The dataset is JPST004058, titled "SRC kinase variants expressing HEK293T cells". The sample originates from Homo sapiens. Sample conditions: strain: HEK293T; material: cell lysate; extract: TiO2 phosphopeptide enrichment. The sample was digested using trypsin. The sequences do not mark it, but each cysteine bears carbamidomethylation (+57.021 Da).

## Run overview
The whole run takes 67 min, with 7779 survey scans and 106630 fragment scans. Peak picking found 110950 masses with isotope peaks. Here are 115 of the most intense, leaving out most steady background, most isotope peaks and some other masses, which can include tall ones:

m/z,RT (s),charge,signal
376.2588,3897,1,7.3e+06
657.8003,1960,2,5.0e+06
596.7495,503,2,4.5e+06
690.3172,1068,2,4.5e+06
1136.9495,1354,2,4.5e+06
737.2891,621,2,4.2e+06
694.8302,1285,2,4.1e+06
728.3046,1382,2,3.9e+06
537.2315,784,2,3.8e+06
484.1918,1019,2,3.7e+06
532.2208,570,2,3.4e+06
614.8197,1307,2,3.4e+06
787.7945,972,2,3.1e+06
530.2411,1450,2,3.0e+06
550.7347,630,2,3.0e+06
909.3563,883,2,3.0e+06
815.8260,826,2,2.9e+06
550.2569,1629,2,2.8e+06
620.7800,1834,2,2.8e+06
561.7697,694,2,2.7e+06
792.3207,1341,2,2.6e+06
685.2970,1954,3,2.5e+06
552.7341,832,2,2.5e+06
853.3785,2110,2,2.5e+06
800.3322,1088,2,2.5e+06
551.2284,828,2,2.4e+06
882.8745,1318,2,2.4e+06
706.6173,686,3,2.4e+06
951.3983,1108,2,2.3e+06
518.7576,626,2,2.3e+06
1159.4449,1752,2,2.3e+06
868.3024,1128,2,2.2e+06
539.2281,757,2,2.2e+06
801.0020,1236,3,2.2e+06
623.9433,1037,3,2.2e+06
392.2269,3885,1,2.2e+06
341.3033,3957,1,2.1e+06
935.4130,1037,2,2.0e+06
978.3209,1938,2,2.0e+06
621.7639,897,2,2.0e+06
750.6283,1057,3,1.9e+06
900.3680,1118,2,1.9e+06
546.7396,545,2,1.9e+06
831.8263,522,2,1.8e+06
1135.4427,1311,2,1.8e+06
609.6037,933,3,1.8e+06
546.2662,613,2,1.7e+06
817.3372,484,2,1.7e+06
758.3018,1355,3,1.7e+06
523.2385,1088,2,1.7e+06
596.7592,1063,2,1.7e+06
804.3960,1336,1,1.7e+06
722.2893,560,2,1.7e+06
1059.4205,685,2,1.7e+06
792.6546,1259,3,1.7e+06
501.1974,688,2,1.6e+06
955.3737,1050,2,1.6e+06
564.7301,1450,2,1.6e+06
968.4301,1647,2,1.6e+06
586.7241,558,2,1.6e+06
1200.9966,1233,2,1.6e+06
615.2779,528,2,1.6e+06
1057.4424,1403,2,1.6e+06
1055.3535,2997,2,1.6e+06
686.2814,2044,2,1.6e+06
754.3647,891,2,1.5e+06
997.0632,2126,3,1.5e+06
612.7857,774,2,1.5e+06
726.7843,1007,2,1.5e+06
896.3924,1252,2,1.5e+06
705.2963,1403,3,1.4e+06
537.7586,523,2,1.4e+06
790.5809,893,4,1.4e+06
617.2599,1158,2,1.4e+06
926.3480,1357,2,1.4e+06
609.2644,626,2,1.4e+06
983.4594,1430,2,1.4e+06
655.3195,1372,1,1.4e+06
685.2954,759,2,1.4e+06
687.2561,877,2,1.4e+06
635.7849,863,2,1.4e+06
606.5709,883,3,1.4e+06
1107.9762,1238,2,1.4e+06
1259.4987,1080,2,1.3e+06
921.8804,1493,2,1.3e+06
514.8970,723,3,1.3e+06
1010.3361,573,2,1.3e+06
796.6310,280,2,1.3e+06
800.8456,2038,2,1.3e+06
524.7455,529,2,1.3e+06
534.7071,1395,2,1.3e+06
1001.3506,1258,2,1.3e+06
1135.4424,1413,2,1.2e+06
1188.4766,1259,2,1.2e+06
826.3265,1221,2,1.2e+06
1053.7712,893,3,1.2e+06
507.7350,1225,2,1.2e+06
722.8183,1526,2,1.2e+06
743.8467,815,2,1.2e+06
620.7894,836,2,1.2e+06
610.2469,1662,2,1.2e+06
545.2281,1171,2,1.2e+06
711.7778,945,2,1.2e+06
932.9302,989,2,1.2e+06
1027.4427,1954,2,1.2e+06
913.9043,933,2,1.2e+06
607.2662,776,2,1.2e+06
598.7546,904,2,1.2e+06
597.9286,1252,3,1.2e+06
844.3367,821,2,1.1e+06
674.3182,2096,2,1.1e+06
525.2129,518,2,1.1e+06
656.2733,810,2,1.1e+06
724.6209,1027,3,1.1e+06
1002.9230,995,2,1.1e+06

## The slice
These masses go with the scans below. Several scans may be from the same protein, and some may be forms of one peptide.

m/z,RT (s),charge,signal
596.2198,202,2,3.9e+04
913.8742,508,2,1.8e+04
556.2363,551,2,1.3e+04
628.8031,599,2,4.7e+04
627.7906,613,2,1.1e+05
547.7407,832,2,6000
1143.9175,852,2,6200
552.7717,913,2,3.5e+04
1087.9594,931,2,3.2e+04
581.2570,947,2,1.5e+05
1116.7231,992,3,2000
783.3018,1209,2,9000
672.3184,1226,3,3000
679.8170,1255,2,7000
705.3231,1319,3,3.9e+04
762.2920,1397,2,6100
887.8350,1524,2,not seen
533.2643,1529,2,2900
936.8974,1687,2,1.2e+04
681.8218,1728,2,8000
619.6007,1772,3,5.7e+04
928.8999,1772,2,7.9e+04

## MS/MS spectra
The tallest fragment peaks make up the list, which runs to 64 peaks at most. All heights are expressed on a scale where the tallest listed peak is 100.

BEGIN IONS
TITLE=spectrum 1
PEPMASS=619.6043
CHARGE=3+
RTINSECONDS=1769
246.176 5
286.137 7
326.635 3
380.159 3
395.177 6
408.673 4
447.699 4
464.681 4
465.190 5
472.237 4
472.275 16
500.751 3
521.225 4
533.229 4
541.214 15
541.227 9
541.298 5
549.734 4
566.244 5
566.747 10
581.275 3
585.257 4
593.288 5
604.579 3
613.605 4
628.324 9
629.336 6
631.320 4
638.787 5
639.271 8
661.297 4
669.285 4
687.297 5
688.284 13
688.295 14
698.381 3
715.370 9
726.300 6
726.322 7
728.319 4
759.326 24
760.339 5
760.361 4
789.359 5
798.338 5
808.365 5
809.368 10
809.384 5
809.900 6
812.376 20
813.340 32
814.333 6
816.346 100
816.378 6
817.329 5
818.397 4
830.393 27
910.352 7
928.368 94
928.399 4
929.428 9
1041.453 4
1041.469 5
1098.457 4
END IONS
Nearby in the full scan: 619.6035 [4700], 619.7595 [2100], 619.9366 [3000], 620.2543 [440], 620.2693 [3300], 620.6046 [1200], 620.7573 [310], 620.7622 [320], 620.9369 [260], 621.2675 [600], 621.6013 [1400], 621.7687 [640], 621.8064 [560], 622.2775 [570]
Possible peptides: {"MHGGTGFAGIDSSS[Phospho]PEVK": "98%"}
Peak assignments: 246.176 y2; 472.275 y4; 639.271 y5; 726.300 y6; 813.340 y7; 928.368 y8; 464.681 y8^2; 1041.453 y9; 521.225 y9^2; 1098.457 y10; 549.734 y10^2; 585.257 y11^2; 687.297 y13^2; 541.214 b6; 688.284 b7; 759.326 b8; 380.159 b8^2; 816.346 b9; 408.673 b9^2; 929.428 b10; 566.244 b12^2; 541.298 y5-98; 628.324 y6-98; 715.370 y7-98; 830.393 y8-98; 910.352 y8-18; 472.237 y9-98^2; 500.751 y10-98^2; 541.227 y10-17^2; 798.338 b9-18; 613.605 parent-18^3; 286.137 internal GID

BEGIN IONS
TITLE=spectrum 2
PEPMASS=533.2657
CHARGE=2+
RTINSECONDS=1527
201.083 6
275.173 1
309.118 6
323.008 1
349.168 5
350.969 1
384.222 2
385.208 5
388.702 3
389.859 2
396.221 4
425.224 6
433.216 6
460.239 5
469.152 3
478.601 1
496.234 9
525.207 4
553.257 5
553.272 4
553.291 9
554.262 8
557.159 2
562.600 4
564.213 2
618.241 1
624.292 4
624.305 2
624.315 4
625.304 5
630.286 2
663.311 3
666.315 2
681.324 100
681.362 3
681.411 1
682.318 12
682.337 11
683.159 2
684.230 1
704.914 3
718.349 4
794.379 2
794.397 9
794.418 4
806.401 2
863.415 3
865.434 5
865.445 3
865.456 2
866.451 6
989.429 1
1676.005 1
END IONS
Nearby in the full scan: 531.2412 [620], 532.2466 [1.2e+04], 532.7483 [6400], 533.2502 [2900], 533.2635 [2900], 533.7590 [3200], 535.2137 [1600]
Possible peptides: {"EAALGAGFSDK": "99%"}
Peak assignments: 349.168 y3; 496.234 y4; 553.257 y5; 624.305 y6; 681.324 y7; 794.397 y8; 865.445 y9; 385.208 b4; 663.311 y7-18; 388.702 y8-18^2

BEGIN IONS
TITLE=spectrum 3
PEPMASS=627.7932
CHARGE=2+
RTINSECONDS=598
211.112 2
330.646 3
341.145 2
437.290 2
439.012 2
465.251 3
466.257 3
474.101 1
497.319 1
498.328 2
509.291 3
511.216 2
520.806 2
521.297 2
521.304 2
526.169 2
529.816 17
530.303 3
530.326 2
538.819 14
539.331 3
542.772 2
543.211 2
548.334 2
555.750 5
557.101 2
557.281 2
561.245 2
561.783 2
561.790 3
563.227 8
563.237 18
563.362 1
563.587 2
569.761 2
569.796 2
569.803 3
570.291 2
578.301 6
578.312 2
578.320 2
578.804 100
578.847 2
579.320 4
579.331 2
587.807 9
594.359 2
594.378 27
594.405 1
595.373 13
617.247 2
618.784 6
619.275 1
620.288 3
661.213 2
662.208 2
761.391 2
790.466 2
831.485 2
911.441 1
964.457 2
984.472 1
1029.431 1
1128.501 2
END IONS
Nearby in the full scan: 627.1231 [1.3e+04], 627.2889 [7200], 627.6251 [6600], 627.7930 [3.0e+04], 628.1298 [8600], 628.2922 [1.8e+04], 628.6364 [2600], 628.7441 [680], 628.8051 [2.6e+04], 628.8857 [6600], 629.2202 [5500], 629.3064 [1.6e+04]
Possible peptides: {"ARS[Phospho]VS[Phospho]PPPKR": "60%"}
Peak assignments: 497.319 y4; 594.378 y5; 661.213 b5; 563.237 b5-98; 330.646 b6-98^2; 578.804 parent-98^2; 618.784 parent-18^2; 619.275 parent-17^2

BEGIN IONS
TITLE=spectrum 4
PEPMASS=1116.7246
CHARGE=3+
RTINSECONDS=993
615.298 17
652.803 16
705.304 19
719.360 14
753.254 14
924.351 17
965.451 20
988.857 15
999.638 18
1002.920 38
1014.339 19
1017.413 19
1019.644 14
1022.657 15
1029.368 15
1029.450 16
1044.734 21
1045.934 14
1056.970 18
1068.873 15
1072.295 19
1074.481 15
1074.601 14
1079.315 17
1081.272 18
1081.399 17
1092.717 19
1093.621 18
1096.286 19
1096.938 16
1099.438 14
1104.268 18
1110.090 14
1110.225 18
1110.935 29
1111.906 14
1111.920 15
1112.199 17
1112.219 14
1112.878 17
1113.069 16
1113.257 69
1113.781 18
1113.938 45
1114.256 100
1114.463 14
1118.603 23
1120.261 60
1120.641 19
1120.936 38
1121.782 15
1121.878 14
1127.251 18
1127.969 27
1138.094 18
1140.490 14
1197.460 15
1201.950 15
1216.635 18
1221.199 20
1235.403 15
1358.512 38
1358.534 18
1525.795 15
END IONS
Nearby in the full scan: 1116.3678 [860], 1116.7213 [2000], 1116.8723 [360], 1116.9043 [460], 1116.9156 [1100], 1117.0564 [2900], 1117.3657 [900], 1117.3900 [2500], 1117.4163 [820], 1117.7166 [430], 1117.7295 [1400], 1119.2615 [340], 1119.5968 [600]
Possible peptides: {"IEKEDDS[Phospho]EGEESEEEEEGEEEGS[Phospho]ESESR": "15%", "IEKEDDS[Phospho]EGEESEEEEEGEEEGSES[Phospho]ESR": "10%", "IEKEDDS[Phospho]EGEESEEEEEGEEEGSESES[Phospho]R": "5%", "IEKEDDS[Phospho]EGEES[Phospho]EEEEEGEEEGSESESR": "5%"}
These differ only in where the modification sits.
Peak assignments (first sequence): 1068.873 y18^2; 615.298 b5; 1114.463 b10-98; 1081.399 b19-98^2; 1121.878 b19-17^2

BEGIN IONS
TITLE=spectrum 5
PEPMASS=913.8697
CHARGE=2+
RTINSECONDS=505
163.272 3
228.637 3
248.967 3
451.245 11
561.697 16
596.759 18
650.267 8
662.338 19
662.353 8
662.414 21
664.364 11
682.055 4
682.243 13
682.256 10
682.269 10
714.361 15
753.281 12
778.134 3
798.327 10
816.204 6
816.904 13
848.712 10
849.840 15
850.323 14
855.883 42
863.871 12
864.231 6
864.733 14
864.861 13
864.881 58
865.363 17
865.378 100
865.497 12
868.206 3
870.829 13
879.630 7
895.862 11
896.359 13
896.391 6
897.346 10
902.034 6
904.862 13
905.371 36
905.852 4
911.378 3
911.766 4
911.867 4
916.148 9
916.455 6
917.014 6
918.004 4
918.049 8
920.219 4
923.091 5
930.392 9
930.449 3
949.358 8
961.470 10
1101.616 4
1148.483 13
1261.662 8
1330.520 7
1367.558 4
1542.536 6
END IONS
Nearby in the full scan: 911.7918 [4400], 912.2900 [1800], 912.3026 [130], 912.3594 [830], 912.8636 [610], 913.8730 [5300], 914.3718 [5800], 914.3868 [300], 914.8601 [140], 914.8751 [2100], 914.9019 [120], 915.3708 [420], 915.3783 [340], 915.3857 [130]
Possible peptides: {"KRDS[Phospho]DAGSST[Phospho]PTTSTR": "40%", "KRDS[Phospho]DAGSS[Phospho]TPTTSTR": "25%", "KRDS[Phospho]DAGSSTPTTS[Phospho]TR": "10%"}
These differ only in where the modification sits.
Peak assignments (first sequence): 662.353 y6; 930.392 y8; 1542.536 y14; 682.256 b5; 897.346 b8; 864.881 parent-98^2; 904.862 parent-18^2; 865.378 parent-98^2 isotope

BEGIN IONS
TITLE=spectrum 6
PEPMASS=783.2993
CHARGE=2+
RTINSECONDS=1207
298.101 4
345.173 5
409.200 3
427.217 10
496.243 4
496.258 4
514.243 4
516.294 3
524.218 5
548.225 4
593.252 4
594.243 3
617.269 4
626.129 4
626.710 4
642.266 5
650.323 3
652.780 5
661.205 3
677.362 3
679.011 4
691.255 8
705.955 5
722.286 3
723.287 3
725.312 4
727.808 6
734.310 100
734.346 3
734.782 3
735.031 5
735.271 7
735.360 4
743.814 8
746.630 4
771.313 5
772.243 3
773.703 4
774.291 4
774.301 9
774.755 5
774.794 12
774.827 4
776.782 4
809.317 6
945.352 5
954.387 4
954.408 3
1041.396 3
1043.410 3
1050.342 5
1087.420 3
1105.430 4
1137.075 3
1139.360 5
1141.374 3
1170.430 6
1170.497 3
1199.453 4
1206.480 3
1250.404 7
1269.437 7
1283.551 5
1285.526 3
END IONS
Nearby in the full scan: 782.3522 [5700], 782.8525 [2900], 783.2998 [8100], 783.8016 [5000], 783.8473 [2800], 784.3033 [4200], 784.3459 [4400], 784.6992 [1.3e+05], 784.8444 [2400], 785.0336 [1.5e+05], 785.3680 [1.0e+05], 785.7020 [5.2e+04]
Possible peptides: {"PSIES[Phospho]YSEDDESK": "85%", "PSIESYS[Phospho]EDDESK": "10%"}
These differ only in where the modification sits.
Peak assignments (first sequence): 593.252 y5; 722.286 y6; 809.317 y7; 1139.360 y9; 691.255 y11^2; 734.782 y12^2; 427.217 b4; 345.173 y3-18; 954.387 y8-18; 1041.396 y9-98; 1170.430 y10-98; 1250.404 y10-18; 1283.551 y11-98; 642.266 y11-98^2; 496.243 b5-98; 1105.430 b10-98; 734.310 parent-98^2; 774.291 parent-18^2; 774.794 parent-17^2

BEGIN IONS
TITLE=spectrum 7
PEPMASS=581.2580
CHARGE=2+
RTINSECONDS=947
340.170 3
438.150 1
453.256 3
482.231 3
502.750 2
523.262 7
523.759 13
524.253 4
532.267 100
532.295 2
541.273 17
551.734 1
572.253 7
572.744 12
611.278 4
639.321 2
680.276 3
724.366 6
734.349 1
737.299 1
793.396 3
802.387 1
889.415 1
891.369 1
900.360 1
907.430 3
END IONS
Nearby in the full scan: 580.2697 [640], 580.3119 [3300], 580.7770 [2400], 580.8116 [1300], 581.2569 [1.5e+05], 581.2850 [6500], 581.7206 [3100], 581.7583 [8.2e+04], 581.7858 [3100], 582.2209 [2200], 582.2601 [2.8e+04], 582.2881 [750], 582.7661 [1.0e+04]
Possible peptides: {"RNS[Phospho]LEGYSR": "99%"}
Peak assignments: 482.231 y4; 611.278 y5; 724.366 y6; 891.369 y7; 438.150 b3; 680.276 b5; 737.299 b6; 900.360 b7; 907.430 y8-98; 340.170 b3-98; 453.256 b4-98; 639.321 b6-98; 802.387 b7-98; 889.415 b8-98; 532.267 parent-98^2; 572.253 parent-18^2; 572.744 parent-17^2

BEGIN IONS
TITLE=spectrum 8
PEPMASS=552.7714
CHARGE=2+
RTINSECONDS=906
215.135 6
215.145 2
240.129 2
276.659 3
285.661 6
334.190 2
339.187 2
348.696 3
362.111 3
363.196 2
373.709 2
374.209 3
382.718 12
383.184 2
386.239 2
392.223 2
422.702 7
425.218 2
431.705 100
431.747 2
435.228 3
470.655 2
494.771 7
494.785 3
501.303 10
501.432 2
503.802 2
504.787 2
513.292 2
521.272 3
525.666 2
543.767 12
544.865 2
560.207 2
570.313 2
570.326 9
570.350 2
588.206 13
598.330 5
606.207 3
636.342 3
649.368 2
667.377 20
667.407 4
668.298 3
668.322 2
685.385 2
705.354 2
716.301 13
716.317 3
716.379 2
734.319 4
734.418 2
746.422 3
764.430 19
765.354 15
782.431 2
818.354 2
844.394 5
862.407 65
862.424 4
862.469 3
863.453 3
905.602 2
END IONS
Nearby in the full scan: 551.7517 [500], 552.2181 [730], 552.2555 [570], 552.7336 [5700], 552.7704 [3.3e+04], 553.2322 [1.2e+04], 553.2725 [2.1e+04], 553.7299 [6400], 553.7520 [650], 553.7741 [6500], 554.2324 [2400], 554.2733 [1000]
Possible peptides: {"ELPPS[Phospho]PEKK": "99%"}
Peak assignments: 501.303 y4; 668.298 y5; 765.354 y6; 383.184 y6^2; 862.407 y7; 431.705 y7^2; 386.239 y3-18; 570.326 y5-98; 285.661 y5-98^2; 667.377 y6-98; 334.190 y6-98^2; 764.430 y7-98; 844.394 y7-18; 382.718 y7-98^2; 422.702 y7-18^2; 215.135 a2; 543.767 parent-18^2; 362.111 internal PPS[Phospho]; 588.206 internal PPS[Phospho]PE; 716.301 internal PPS[Phospho]PEK

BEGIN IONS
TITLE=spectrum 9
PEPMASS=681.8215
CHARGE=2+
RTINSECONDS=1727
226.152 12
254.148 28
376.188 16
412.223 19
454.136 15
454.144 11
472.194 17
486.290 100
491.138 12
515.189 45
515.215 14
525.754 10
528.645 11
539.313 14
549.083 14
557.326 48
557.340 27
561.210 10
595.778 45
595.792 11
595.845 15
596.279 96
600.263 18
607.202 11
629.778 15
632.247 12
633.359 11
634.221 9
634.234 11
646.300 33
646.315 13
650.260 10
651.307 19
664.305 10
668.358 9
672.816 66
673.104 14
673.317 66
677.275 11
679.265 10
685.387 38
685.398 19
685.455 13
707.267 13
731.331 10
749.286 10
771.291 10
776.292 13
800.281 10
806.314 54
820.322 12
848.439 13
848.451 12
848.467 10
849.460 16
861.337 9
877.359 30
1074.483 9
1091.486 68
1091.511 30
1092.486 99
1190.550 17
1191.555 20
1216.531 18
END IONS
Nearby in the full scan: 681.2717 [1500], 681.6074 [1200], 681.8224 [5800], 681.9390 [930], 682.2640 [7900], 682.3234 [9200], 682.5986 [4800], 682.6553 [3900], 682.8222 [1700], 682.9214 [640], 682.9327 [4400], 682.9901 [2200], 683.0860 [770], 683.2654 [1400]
Possible peptides: {"ATVY[Phospho]YQAPLEK": "99%"}
Peak assignments: 486.290 y4; 557.326 y5; 685.387 y6; 848.451 y7; 1091.486 y8; 1190.550 y9; 595.778 y9^2; 646.300 y10^2; 515.189 b4; 806.314 b6; 877.359 b7; 1216.531 b10; 539.313 y5-18; 668.358 y6-17; 254.148 b3-18; 672.816 parent-18^2; 673.317 parent-17^2; 1191.555 y9 isotope

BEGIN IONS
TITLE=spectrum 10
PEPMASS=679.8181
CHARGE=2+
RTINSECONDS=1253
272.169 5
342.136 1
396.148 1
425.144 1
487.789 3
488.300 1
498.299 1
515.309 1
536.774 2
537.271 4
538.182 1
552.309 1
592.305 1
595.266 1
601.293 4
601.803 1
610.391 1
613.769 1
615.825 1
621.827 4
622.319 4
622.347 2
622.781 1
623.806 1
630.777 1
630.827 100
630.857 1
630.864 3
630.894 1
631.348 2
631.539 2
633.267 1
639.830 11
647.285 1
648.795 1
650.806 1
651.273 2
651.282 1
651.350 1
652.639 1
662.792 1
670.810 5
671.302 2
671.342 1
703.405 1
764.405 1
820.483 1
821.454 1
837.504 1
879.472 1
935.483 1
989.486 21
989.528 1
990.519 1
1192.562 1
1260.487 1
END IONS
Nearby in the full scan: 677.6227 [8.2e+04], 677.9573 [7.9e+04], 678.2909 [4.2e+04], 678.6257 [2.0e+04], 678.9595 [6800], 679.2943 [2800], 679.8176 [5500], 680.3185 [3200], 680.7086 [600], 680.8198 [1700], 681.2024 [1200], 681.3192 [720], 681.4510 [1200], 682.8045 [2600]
Possible peptides: {"ALEVAS[Phospho]RLS[Phospho]PR": "60%"}
Peak assignments: 272.169 y2; 651.273 b6; 633.267 b6-18; 989.486 b9-98; 630.827 parent-98^2; 670.810 parent-18^2; 671.302 parent-17^2

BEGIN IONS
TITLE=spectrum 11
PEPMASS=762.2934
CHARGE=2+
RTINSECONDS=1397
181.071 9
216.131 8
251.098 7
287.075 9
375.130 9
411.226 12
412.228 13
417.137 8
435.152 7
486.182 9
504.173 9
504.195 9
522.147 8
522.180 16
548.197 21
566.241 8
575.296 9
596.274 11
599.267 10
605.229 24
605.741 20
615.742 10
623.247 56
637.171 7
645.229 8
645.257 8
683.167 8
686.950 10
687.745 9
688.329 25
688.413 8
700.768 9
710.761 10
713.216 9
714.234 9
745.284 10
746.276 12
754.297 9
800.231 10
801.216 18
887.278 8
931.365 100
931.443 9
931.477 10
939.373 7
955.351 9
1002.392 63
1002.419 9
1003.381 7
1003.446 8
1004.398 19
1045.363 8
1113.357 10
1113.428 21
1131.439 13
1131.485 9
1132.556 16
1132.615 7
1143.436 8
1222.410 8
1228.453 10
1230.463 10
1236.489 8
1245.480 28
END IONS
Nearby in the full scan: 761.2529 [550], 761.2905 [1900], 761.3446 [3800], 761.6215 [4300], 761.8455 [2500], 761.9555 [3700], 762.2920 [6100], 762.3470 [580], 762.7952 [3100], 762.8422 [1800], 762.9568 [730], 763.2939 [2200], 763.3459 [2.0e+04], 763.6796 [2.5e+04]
Possible peptides: {"DYNEAY[Phospho]NYYTK": "98%"}
Peak assignments: 411.226 y3; 688.329 y5; 931.365 y6; 1002.392 y7; 1131.439 y8; 1245.480 y9; 623.247 y9^2; 522.180 b4; 1113.357 b8; 1113.428 y8-18; 1228.453 y9-17; 375.130 b3-18; 504.173 b4-18

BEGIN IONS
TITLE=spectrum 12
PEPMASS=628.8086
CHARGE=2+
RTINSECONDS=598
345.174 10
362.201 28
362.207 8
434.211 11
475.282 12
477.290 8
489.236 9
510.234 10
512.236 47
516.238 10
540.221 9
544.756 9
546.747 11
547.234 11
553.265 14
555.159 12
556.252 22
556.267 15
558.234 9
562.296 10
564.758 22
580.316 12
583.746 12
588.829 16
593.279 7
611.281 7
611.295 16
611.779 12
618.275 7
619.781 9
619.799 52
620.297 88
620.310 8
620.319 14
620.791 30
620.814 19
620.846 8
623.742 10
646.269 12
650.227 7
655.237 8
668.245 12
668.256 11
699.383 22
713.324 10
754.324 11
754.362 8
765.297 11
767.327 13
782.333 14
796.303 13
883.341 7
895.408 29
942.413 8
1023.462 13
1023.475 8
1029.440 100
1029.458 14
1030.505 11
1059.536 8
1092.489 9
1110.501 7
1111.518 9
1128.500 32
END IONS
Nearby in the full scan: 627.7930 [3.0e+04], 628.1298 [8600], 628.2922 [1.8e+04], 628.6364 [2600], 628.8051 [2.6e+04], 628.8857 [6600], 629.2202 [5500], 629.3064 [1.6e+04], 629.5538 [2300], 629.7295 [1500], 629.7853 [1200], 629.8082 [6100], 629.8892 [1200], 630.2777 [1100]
Possible peptides: {"KVSY[Phospho]SHIQSK": "99%"}
Peak assignments: 362.201 y3; 475.282 y4; 699.383 y6; 942.413 y7; 1029.440 y8; 1128.500 y9; 564.758 y9^2; 558.234 b4; 782.333 b6; 895.408 b7; 1023.462 b8; 512.236 b8^2; 1110.501 b9; 345.174 y3-17; 556.252 y9-17^2; 540.221 b4-18; 765.297 b6-17; 1092.489 b9-18; 546.747 b9-18^2; 547.234 b9-17^2; 754.324 a6; 619.799 parent-18^2; 620.297 parent-17^2; 555.159 internal SY[Phospho]SH

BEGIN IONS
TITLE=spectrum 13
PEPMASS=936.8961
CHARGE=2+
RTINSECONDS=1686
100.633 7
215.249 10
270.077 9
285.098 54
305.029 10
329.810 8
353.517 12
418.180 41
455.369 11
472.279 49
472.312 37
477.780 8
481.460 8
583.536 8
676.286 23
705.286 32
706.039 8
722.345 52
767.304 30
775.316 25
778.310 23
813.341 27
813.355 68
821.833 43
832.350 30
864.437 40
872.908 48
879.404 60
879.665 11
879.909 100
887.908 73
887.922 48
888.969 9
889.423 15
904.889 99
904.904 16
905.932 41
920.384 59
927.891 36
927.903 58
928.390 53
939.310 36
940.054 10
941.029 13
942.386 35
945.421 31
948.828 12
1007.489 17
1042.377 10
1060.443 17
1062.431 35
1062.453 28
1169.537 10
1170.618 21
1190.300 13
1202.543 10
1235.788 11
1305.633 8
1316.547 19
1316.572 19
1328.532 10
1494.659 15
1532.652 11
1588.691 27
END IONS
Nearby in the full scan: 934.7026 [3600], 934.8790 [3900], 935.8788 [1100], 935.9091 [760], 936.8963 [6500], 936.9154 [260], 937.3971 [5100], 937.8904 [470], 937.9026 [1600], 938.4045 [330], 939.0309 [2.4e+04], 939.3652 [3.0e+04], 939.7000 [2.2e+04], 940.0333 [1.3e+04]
Possible peptides: {"M[Oxidation]HGGTGFAGIDSSS[Phospho]PEVK": "45%", "M[Oxidation]HGGTGFAGIDS[Phospho]SSPEVK": "15%", "M[Oxidation]HGGTGFAGIDSS[Phospho]SPEVK": "5%"}
These differ only in where the modification sits.
Peak assignments (first sequence): 472.279 y4; 813.341 y7; 1316.572 y12; 1588.691 y16; 285.098 b2; 775.316 b8; 832.350 b9; 945.421 b10; 1060.443 b11; 887.908 parent-98^2; 904.889 parent-64^2; 927.891 parent-18^2; 928.390 parent-17^2

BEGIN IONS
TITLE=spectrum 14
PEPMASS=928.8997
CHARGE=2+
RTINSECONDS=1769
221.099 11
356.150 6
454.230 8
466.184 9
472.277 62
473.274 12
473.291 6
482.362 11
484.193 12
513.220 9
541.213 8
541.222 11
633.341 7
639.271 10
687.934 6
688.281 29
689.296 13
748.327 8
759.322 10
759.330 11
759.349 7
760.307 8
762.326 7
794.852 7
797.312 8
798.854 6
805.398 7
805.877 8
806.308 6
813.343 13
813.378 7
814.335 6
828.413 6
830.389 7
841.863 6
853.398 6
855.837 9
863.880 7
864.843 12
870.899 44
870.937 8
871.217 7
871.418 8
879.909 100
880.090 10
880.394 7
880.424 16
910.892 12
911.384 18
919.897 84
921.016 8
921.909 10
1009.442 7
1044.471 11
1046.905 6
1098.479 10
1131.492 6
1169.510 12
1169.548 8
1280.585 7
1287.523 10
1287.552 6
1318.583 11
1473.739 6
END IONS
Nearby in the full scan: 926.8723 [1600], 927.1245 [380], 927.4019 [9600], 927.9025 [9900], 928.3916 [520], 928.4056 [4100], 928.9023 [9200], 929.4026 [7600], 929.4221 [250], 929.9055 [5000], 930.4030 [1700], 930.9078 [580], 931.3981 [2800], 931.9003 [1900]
Same neutral mass as scan 1, at another charge and at about the same time. Recurring here: that scan's b6, b7, b8, y4, y5, y7 and y10.
Possible peptides: {"MHGGTGFAGIDSSS[Phospho]PEVK": "95%"}
Peak assignments: 472.277 y4; 639.271 y5; 813.343 y7; 1098.479 y10; 1169.510 y11; 794.852 y16^2; 484.193 b5; 541.222 b6; 688.281 b7; 759.322 b8; 1044.471 b11; 1131.492 b12; 806.308 b16^2; 855.837 b17^2; 830.389 y8-98; 466.184 b5-18; 1287.552 b14-98; 797.312 b16-18^2; 879.909 parent-98^2; 919.897 parent-18^2

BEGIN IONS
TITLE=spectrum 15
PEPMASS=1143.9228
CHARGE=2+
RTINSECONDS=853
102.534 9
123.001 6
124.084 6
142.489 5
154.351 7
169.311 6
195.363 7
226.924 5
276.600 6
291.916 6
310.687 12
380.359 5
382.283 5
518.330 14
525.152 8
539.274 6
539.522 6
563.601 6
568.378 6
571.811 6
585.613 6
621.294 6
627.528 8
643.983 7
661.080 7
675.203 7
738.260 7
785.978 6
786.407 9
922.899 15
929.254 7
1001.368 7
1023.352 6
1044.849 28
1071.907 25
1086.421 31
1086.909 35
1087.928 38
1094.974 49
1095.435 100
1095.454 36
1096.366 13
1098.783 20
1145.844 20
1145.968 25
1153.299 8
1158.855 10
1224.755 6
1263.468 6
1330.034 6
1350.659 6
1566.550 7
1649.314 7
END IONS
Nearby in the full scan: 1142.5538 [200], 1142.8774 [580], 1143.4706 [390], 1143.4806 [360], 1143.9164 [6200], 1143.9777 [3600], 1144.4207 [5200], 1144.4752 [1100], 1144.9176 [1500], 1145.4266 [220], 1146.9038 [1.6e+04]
Possible peptides: none found

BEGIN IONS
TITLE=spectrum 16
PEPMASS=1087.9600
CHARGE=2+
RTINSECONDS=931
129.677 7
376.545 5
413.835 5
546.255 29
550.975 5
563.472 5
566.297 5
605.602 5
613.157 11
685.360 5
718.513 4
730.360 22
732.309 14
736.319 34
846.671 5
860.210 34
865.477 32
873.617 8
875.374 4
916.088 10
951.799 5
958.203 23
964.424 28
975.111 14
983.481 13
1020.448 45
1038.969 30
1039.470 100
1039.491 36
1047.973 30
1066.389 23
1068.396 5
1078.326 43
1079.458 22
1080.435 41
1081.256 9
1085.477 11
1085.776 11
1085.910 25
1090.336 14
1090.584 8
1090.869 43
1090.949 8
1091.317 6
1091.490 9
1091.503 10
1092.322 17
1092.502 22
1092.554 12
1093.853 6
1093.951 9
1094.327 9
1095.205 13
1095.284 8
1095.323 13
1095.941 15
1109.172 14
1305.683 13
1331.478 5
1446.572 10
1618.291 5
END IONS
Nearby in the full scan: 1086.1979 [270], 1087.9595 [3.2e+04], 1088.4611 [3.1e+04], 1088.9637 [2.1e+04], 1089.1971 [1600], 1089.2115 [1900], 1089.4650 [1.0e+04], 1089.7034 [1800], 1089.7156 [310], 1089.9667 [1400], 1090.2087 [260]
Possible peptides: {"YSDEQLNSGRQS[Phospho]PSQNER": "40%", "YSDEQLNS[Phospho]GRQSPSQNER": "15%"}
These differ only in where the modification sits.
Peak assignments (first sequence): 546.255 y4; 730.360 y6; 736.319 b6; 1038.969 parent-98^2; 1079.458 parent-17^2

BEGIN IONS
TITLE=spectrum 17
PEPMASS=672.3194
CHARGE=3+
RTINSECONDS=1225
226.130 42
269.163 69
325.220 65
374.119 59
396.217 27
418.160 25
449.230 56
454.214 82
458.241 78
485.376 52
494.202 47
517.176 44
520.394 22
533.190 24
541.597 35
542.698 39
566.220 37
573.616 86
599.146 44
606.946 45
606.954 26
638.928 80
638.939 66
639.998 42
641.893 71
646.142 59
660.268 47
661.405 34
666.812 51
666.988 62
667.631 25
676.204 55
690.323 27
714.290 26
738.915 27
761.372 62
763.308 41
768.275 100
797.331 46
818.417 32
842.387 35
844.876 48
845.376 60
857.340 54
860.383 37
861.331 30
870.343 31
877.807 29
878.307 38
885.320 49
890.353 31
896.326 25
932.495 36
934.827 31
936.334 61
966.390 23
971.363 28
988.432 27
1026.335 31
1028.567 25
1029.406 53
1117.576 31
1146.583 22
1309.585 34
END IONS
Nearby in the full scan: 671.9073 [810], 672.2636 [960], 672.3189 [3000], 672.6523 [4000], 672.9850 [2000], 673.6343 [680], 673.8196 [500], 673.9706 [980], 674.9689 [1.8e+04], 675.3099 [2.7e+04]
Possible peptides: {"KPTS[Phospho]PVKPIPQNTEY[Phospho]R": "70%", "KPTS[Phospho]PVKPIPQNT[Phospho]EYR": "10%", "KPT[Phospho]SPVKPIPQNTEY[Phospho]R": "5%"}
These differ only in where the modification sits.
Peak assignments (first sequence): 890.353 y6; 761.372 y12^2; 844.876 y13^2; 494.202 b4; 690.323 b6; 818.417 b7; 458.241 b8^2; 1028.567 b9; 396.217 b4-98; 449.230 b8-18^2; 845.376 y13^2 isotope

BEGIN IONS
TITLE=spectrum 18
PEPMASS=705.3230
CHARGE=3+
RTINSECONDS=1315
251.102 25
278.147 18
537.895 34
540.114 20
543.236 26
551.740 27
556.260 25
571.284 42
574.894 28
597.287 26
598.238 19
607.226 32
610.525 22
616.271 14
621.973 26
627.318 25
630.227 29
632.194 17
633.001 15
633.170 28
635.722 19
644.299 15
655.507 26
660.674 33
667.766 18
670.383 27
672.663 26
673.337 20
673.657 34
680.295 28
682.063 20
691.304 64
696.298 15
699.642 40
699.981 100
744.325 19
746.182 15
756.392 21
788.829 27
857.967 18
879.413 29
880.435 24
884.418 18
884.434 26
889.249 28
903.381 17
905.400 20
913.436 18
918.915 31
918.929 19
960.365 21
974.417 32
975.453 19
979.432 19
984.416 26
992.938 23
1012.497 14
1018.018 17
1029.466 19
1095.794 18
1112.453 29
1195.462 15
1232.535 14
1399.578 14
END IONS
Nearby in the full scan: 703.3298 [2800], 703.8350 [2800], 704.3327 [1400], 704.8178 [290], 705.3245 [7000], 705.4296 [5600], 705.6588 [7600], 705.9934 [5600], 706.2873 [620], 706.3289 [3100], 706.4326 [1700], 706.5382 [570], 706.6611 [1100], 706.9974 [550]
Possible peptides: {"RPLEMEQQQAY[Phospho]RPEMK": "99%"}
Peak assignments: 903.381 y6; 974.417 y7; 551.740 y8^2; 744.325 y11^2; 979.432 y15^2; 627.318 b5; 884.434 b7; 1012.497 b8; 918.915 b14^2; 984.416 b15^2; 543.236 y8-17^2; 597.287 b10-18^2; 672.663 parent-98^3; 699.642 parent-17^3

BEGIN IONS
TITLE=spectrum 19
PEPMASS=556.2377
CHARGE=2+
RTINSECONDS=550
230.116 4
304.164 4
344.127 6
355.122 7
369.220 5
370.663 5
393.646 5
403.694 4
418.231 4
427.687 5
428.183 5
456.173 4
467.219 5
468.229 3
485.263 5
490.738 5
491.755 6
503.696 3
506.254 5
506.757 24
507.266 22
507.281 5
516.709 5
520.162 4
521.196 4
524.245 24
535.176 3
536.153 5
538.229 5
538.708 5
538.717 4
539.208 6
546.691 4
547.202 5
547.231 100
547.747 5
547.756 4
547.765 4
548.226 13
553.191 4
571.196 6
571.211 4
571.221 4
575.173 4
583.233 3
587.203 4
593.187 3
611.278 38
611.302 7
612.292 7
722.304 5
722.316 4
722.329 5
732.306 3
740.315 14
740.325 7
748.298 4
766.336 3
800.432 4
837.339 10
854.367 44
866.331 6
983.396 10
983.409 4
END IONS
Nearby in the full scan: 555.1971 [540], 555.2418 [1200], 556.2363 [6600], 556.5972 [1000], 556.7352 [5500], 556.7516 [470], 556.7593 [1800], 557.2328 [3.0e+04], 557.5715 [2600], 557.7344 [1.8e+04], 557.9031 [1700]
Possible peptides: {"QENESGYER": "99%"}
Peak assignments: 304.164 y2; 467.219 y3; 524.245 y4; 611.278 y5; 740.325 y6; 370.663 y6^2; 854.367 y7; 427.687 y7^2; 983.409 y8; 722.316 y6-18; 837.339 y7-17; 355.122 b3-17; 571.196 b5-17; 230.116 a2; 547.231 parent-18^2

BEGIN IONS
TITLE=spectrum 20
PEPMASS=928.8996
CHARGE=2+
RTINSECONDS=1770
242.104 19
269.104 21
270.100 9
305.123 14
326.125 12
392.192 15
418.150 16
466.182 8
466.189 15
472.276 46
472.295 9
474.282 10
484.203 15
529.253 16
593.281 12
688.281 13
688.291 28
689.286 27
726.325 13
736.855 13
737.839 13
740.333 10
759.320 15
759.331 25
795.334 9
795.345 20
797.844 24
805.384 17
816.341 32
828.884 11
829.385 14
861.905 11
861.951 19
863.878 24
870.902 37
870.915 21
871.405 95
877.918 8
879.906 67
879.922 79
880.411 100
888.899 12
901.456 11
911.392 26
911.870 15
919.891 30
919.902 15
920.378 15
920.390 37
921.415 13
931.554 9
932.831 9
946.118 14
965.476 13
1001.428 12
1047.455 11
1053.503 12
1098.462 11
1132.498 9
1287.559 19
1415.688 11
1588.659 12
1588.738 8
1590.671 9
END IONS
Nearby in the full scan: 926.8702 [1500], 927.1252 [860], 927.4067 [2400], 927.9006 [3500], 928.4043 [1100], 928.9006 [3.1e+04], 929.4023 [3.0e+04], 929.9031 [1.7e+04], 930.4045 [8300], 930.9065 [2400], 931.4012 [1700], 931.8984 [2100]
The same precursor as scan 14 and at about the same time. The peaks in common include scan 14's b5, b7, b8, y4 and y10.
Possible peptides: {"MHGGTGFAGIDSSS[Phospho]PEVK": "50%", "MHGGTGFAGIDS[Phospho]SSPEVK": "20%", "MHGGTGFAGIDSS[Phospho]SPEVK": "10%"}
These differ only in where the modification sits.
Peak assignments (first sequence): 472.276 y4; 1098.462 y10; 737.839 y14^2; 1588.659 y16; 269.104 b2; 326.125 b3; 484.203 b5; 688.291 b7; 759.320 b8; 816.341 b9; 795.334 y7-18; 466.189 b5-18; 1287.559 b14-98; 879.906 parent-98^2; 919.891 parent-18^2; 920.390 parent-17^2; 880.411 parent-98^2 isotope

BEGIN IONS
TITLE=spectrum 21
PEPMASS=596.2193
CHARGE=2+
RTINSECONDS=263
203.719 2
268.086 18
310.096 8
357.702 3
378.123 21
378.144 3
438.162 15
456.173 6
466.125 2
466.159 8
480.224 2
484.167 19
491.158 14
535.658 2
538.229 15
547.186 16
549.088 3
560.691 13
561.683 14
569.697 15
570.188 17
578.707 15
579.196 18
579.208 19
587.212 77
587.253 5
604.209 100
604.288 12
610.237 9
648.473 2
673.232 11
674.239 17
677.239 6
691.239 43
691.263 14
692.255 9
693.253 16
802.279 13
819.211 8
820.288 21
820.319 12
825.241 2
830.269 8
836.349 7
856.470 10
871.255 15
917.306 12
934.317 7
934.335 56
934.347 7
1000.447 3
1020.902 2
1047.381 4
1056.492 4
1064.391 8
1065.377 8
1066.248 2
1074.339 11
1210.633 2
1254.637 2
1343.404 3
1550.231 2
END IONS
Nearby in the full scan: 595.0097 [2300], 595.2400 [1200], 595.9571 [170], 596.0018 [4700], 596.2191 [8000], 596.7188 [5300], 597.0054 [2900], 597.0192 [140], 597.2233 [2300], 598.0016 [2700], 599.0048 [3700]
Relative to scan 19, the neutral mass is about 79.96 Da heavier. Shifted by that mass: scan 19's y3 to 547.186, y4 to 604.209, y5 to 691.239, y6 to 820.288, y7 to 934.335.
Possible peptides: {"QENESGY[Phospho]ER": "99%"}
Peak assignments: 547.186 y3; 604.209 y4; 691.239 y5; 820.288 y6; 934.335 y7; 673.232 y5-18; 802.279 y6-18; 917.306 y7-17; 484.167 b4-17; 871.255 b7-17; 587.212 parent-18^2

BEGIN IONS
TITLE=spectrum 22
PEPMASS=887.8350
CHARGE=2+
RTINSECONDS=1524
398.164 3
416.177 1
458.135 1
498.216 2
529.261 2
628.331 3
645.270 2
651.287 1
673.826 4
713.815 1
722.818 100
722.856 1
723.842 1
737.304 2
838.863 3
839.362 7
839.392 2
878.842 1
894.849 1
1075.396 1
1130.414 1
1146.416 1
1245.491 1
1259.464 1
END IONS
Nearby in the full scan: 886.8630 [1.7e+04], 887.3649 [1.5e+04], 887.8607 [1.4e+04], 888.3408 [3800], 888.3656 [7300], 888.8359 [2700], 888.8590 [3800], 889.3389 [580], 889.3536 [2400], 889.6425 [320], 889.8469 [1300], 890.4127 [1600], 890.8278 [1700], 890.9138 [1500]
Possible peptides: {"AMDS[Phospho]DWFAENYMGR with an M+2 precursor": "20%", "AMDSDWFAENY[Phospho]MGR with an M+2 precursor": "20%"}
These differ only in where the modification sits.
Peak assignments (first sequence): none

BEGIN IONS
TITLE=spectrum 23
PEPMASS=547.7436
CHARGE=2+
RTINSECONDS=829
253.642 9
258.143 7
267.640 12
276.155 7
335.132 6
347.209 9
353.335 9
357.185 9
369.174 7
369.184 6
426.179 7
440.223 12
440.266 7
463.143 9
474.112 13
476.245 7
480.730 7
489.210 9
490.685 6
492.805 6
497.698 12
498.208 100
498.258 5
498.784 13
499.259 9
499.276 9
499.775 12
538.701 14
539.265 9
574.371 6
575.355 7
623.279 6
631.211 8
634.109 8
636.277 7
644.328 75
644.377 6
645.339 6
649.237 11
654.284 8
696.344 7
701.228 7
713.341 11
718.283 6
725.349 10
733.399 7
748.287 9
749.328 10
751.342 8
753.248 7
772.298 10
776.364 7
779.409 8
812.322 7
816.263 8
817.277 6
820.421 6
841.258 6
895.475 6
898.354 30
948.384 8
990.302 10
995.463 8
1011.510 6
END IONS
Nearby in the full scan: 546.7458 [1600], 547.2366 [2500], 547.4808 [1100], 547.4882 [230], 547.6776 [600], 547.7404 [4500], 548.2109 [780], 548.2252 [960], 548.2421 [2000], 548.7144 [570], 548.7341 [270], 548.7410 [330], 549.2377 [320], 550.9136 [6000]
Possible peptides: {"VPSS[Phospho]PAEAEK": "90%", "VPS[Phospho]SPAEAEK": "10%"}
These differ only in where the modification sits.
Peak assignments (first sequence): 276.155 y2; 644.328 y6; 898.354 y8; 498.208 y9^2; 748.287 b7; 948.384 b9; 258.143 y2-18; 713.341 y7-98; 489.210 y9-18^2; 369.174 internal PAEA

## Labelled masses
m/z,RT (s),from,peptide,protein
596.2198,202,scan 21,QENESGY[Phospho]ER,HNRNPUL1
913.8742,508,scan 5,KRDS[Phospho]DAGSST[Phospho]PTTSTR (only a guess),"SMARCA4, if the peptide is right"
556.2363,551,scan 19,QENESGYER,HNRNPUL1
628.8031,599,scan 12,KVSY[Phospho]SHIQSK,MAP4
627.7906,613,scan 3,ARS[Phospho]VS[Phospho]PPPKR (uncertain),"SRSF6, if the peptide is right"
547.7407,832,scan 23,VPSS[Phospho]PAEAEK (site uncertain),TUT4
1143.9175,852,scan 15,not assigned,-
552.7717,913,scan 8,ELPPS[Phospho]PEKK,MAP4
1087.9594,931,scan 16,YSDEQLNSGRQS[Phospho]PSQNER (only a guess),"APC, if the peptide is right"
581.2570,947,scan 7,RNS[Phospho]LEGYSR,RBM15B
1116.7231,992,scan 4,IEKEDDS[Phospho]EGEESEEEEEGEEEGS[Phospho]ESESR (only a guess),"SMARCA4, if the peptide is right"
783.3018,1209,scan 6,PSIES[Phospho]YSEDDESK (site uncertain),APC
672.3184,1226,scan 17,KPTS[Phospho]PVKPIPQNTEY[Phospho]R (site uncertain),APC
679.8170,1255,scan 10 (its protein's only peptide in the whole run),ALEVAS[Phospho]RLS[Phospho]PR (uncertain),"LRRC56, if the peptide is right (rests on one peptide)"
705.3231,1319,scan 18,RPLEMEQQQAY[Phospho]RPEMK,HNRNPUL1
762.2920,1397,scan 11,DYNEAY[Phospho]NYYTK,DNAJC7
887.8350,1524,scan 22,AMDS[Phospho]DWFAENYMGR with an M+2 precursor (only a guess),"HADHB, if the peptide is right"
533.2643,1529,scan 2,EAALGAGFSDK,HADHB
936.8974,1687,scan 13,M[Oxidation]HGGTGFAGIDSSS[Phospho]PEVK (only a guess),"PCBP1, if the peptide is right"
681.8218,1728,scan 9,ATVY[Phospho]YQAPLEK,ATAD2
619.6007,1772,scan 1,MHGGTGFAGIDSSS[Phospho]PEVK,PCBP1
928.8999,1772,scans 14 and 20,MHGGTGFAGIDSSS[Phospho]PEVK,PCBP1

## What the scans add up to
- Scans 6 and 17: 2 peptides of Adenomatous polyposis coli protein (APC, P25054). These scans cover residues 981-993 and 1771-1786 of its 2843 residues. Scan 16 may belong here too.
- Scans 8 and 12: 2 peptides of Microtubule-associated protein 4 (MAP4, P27816). These scans cover residues 692-700 and 998-1007 of its 1152 residues.
- Scans 18, 19 and 21: 2 peptides of Heterogeneous nuclear ribonucleoprotein U-like protein 1 (HNRNPUL1, Q9BUJ2). These scans cover residues 118-142 of its 856 residues.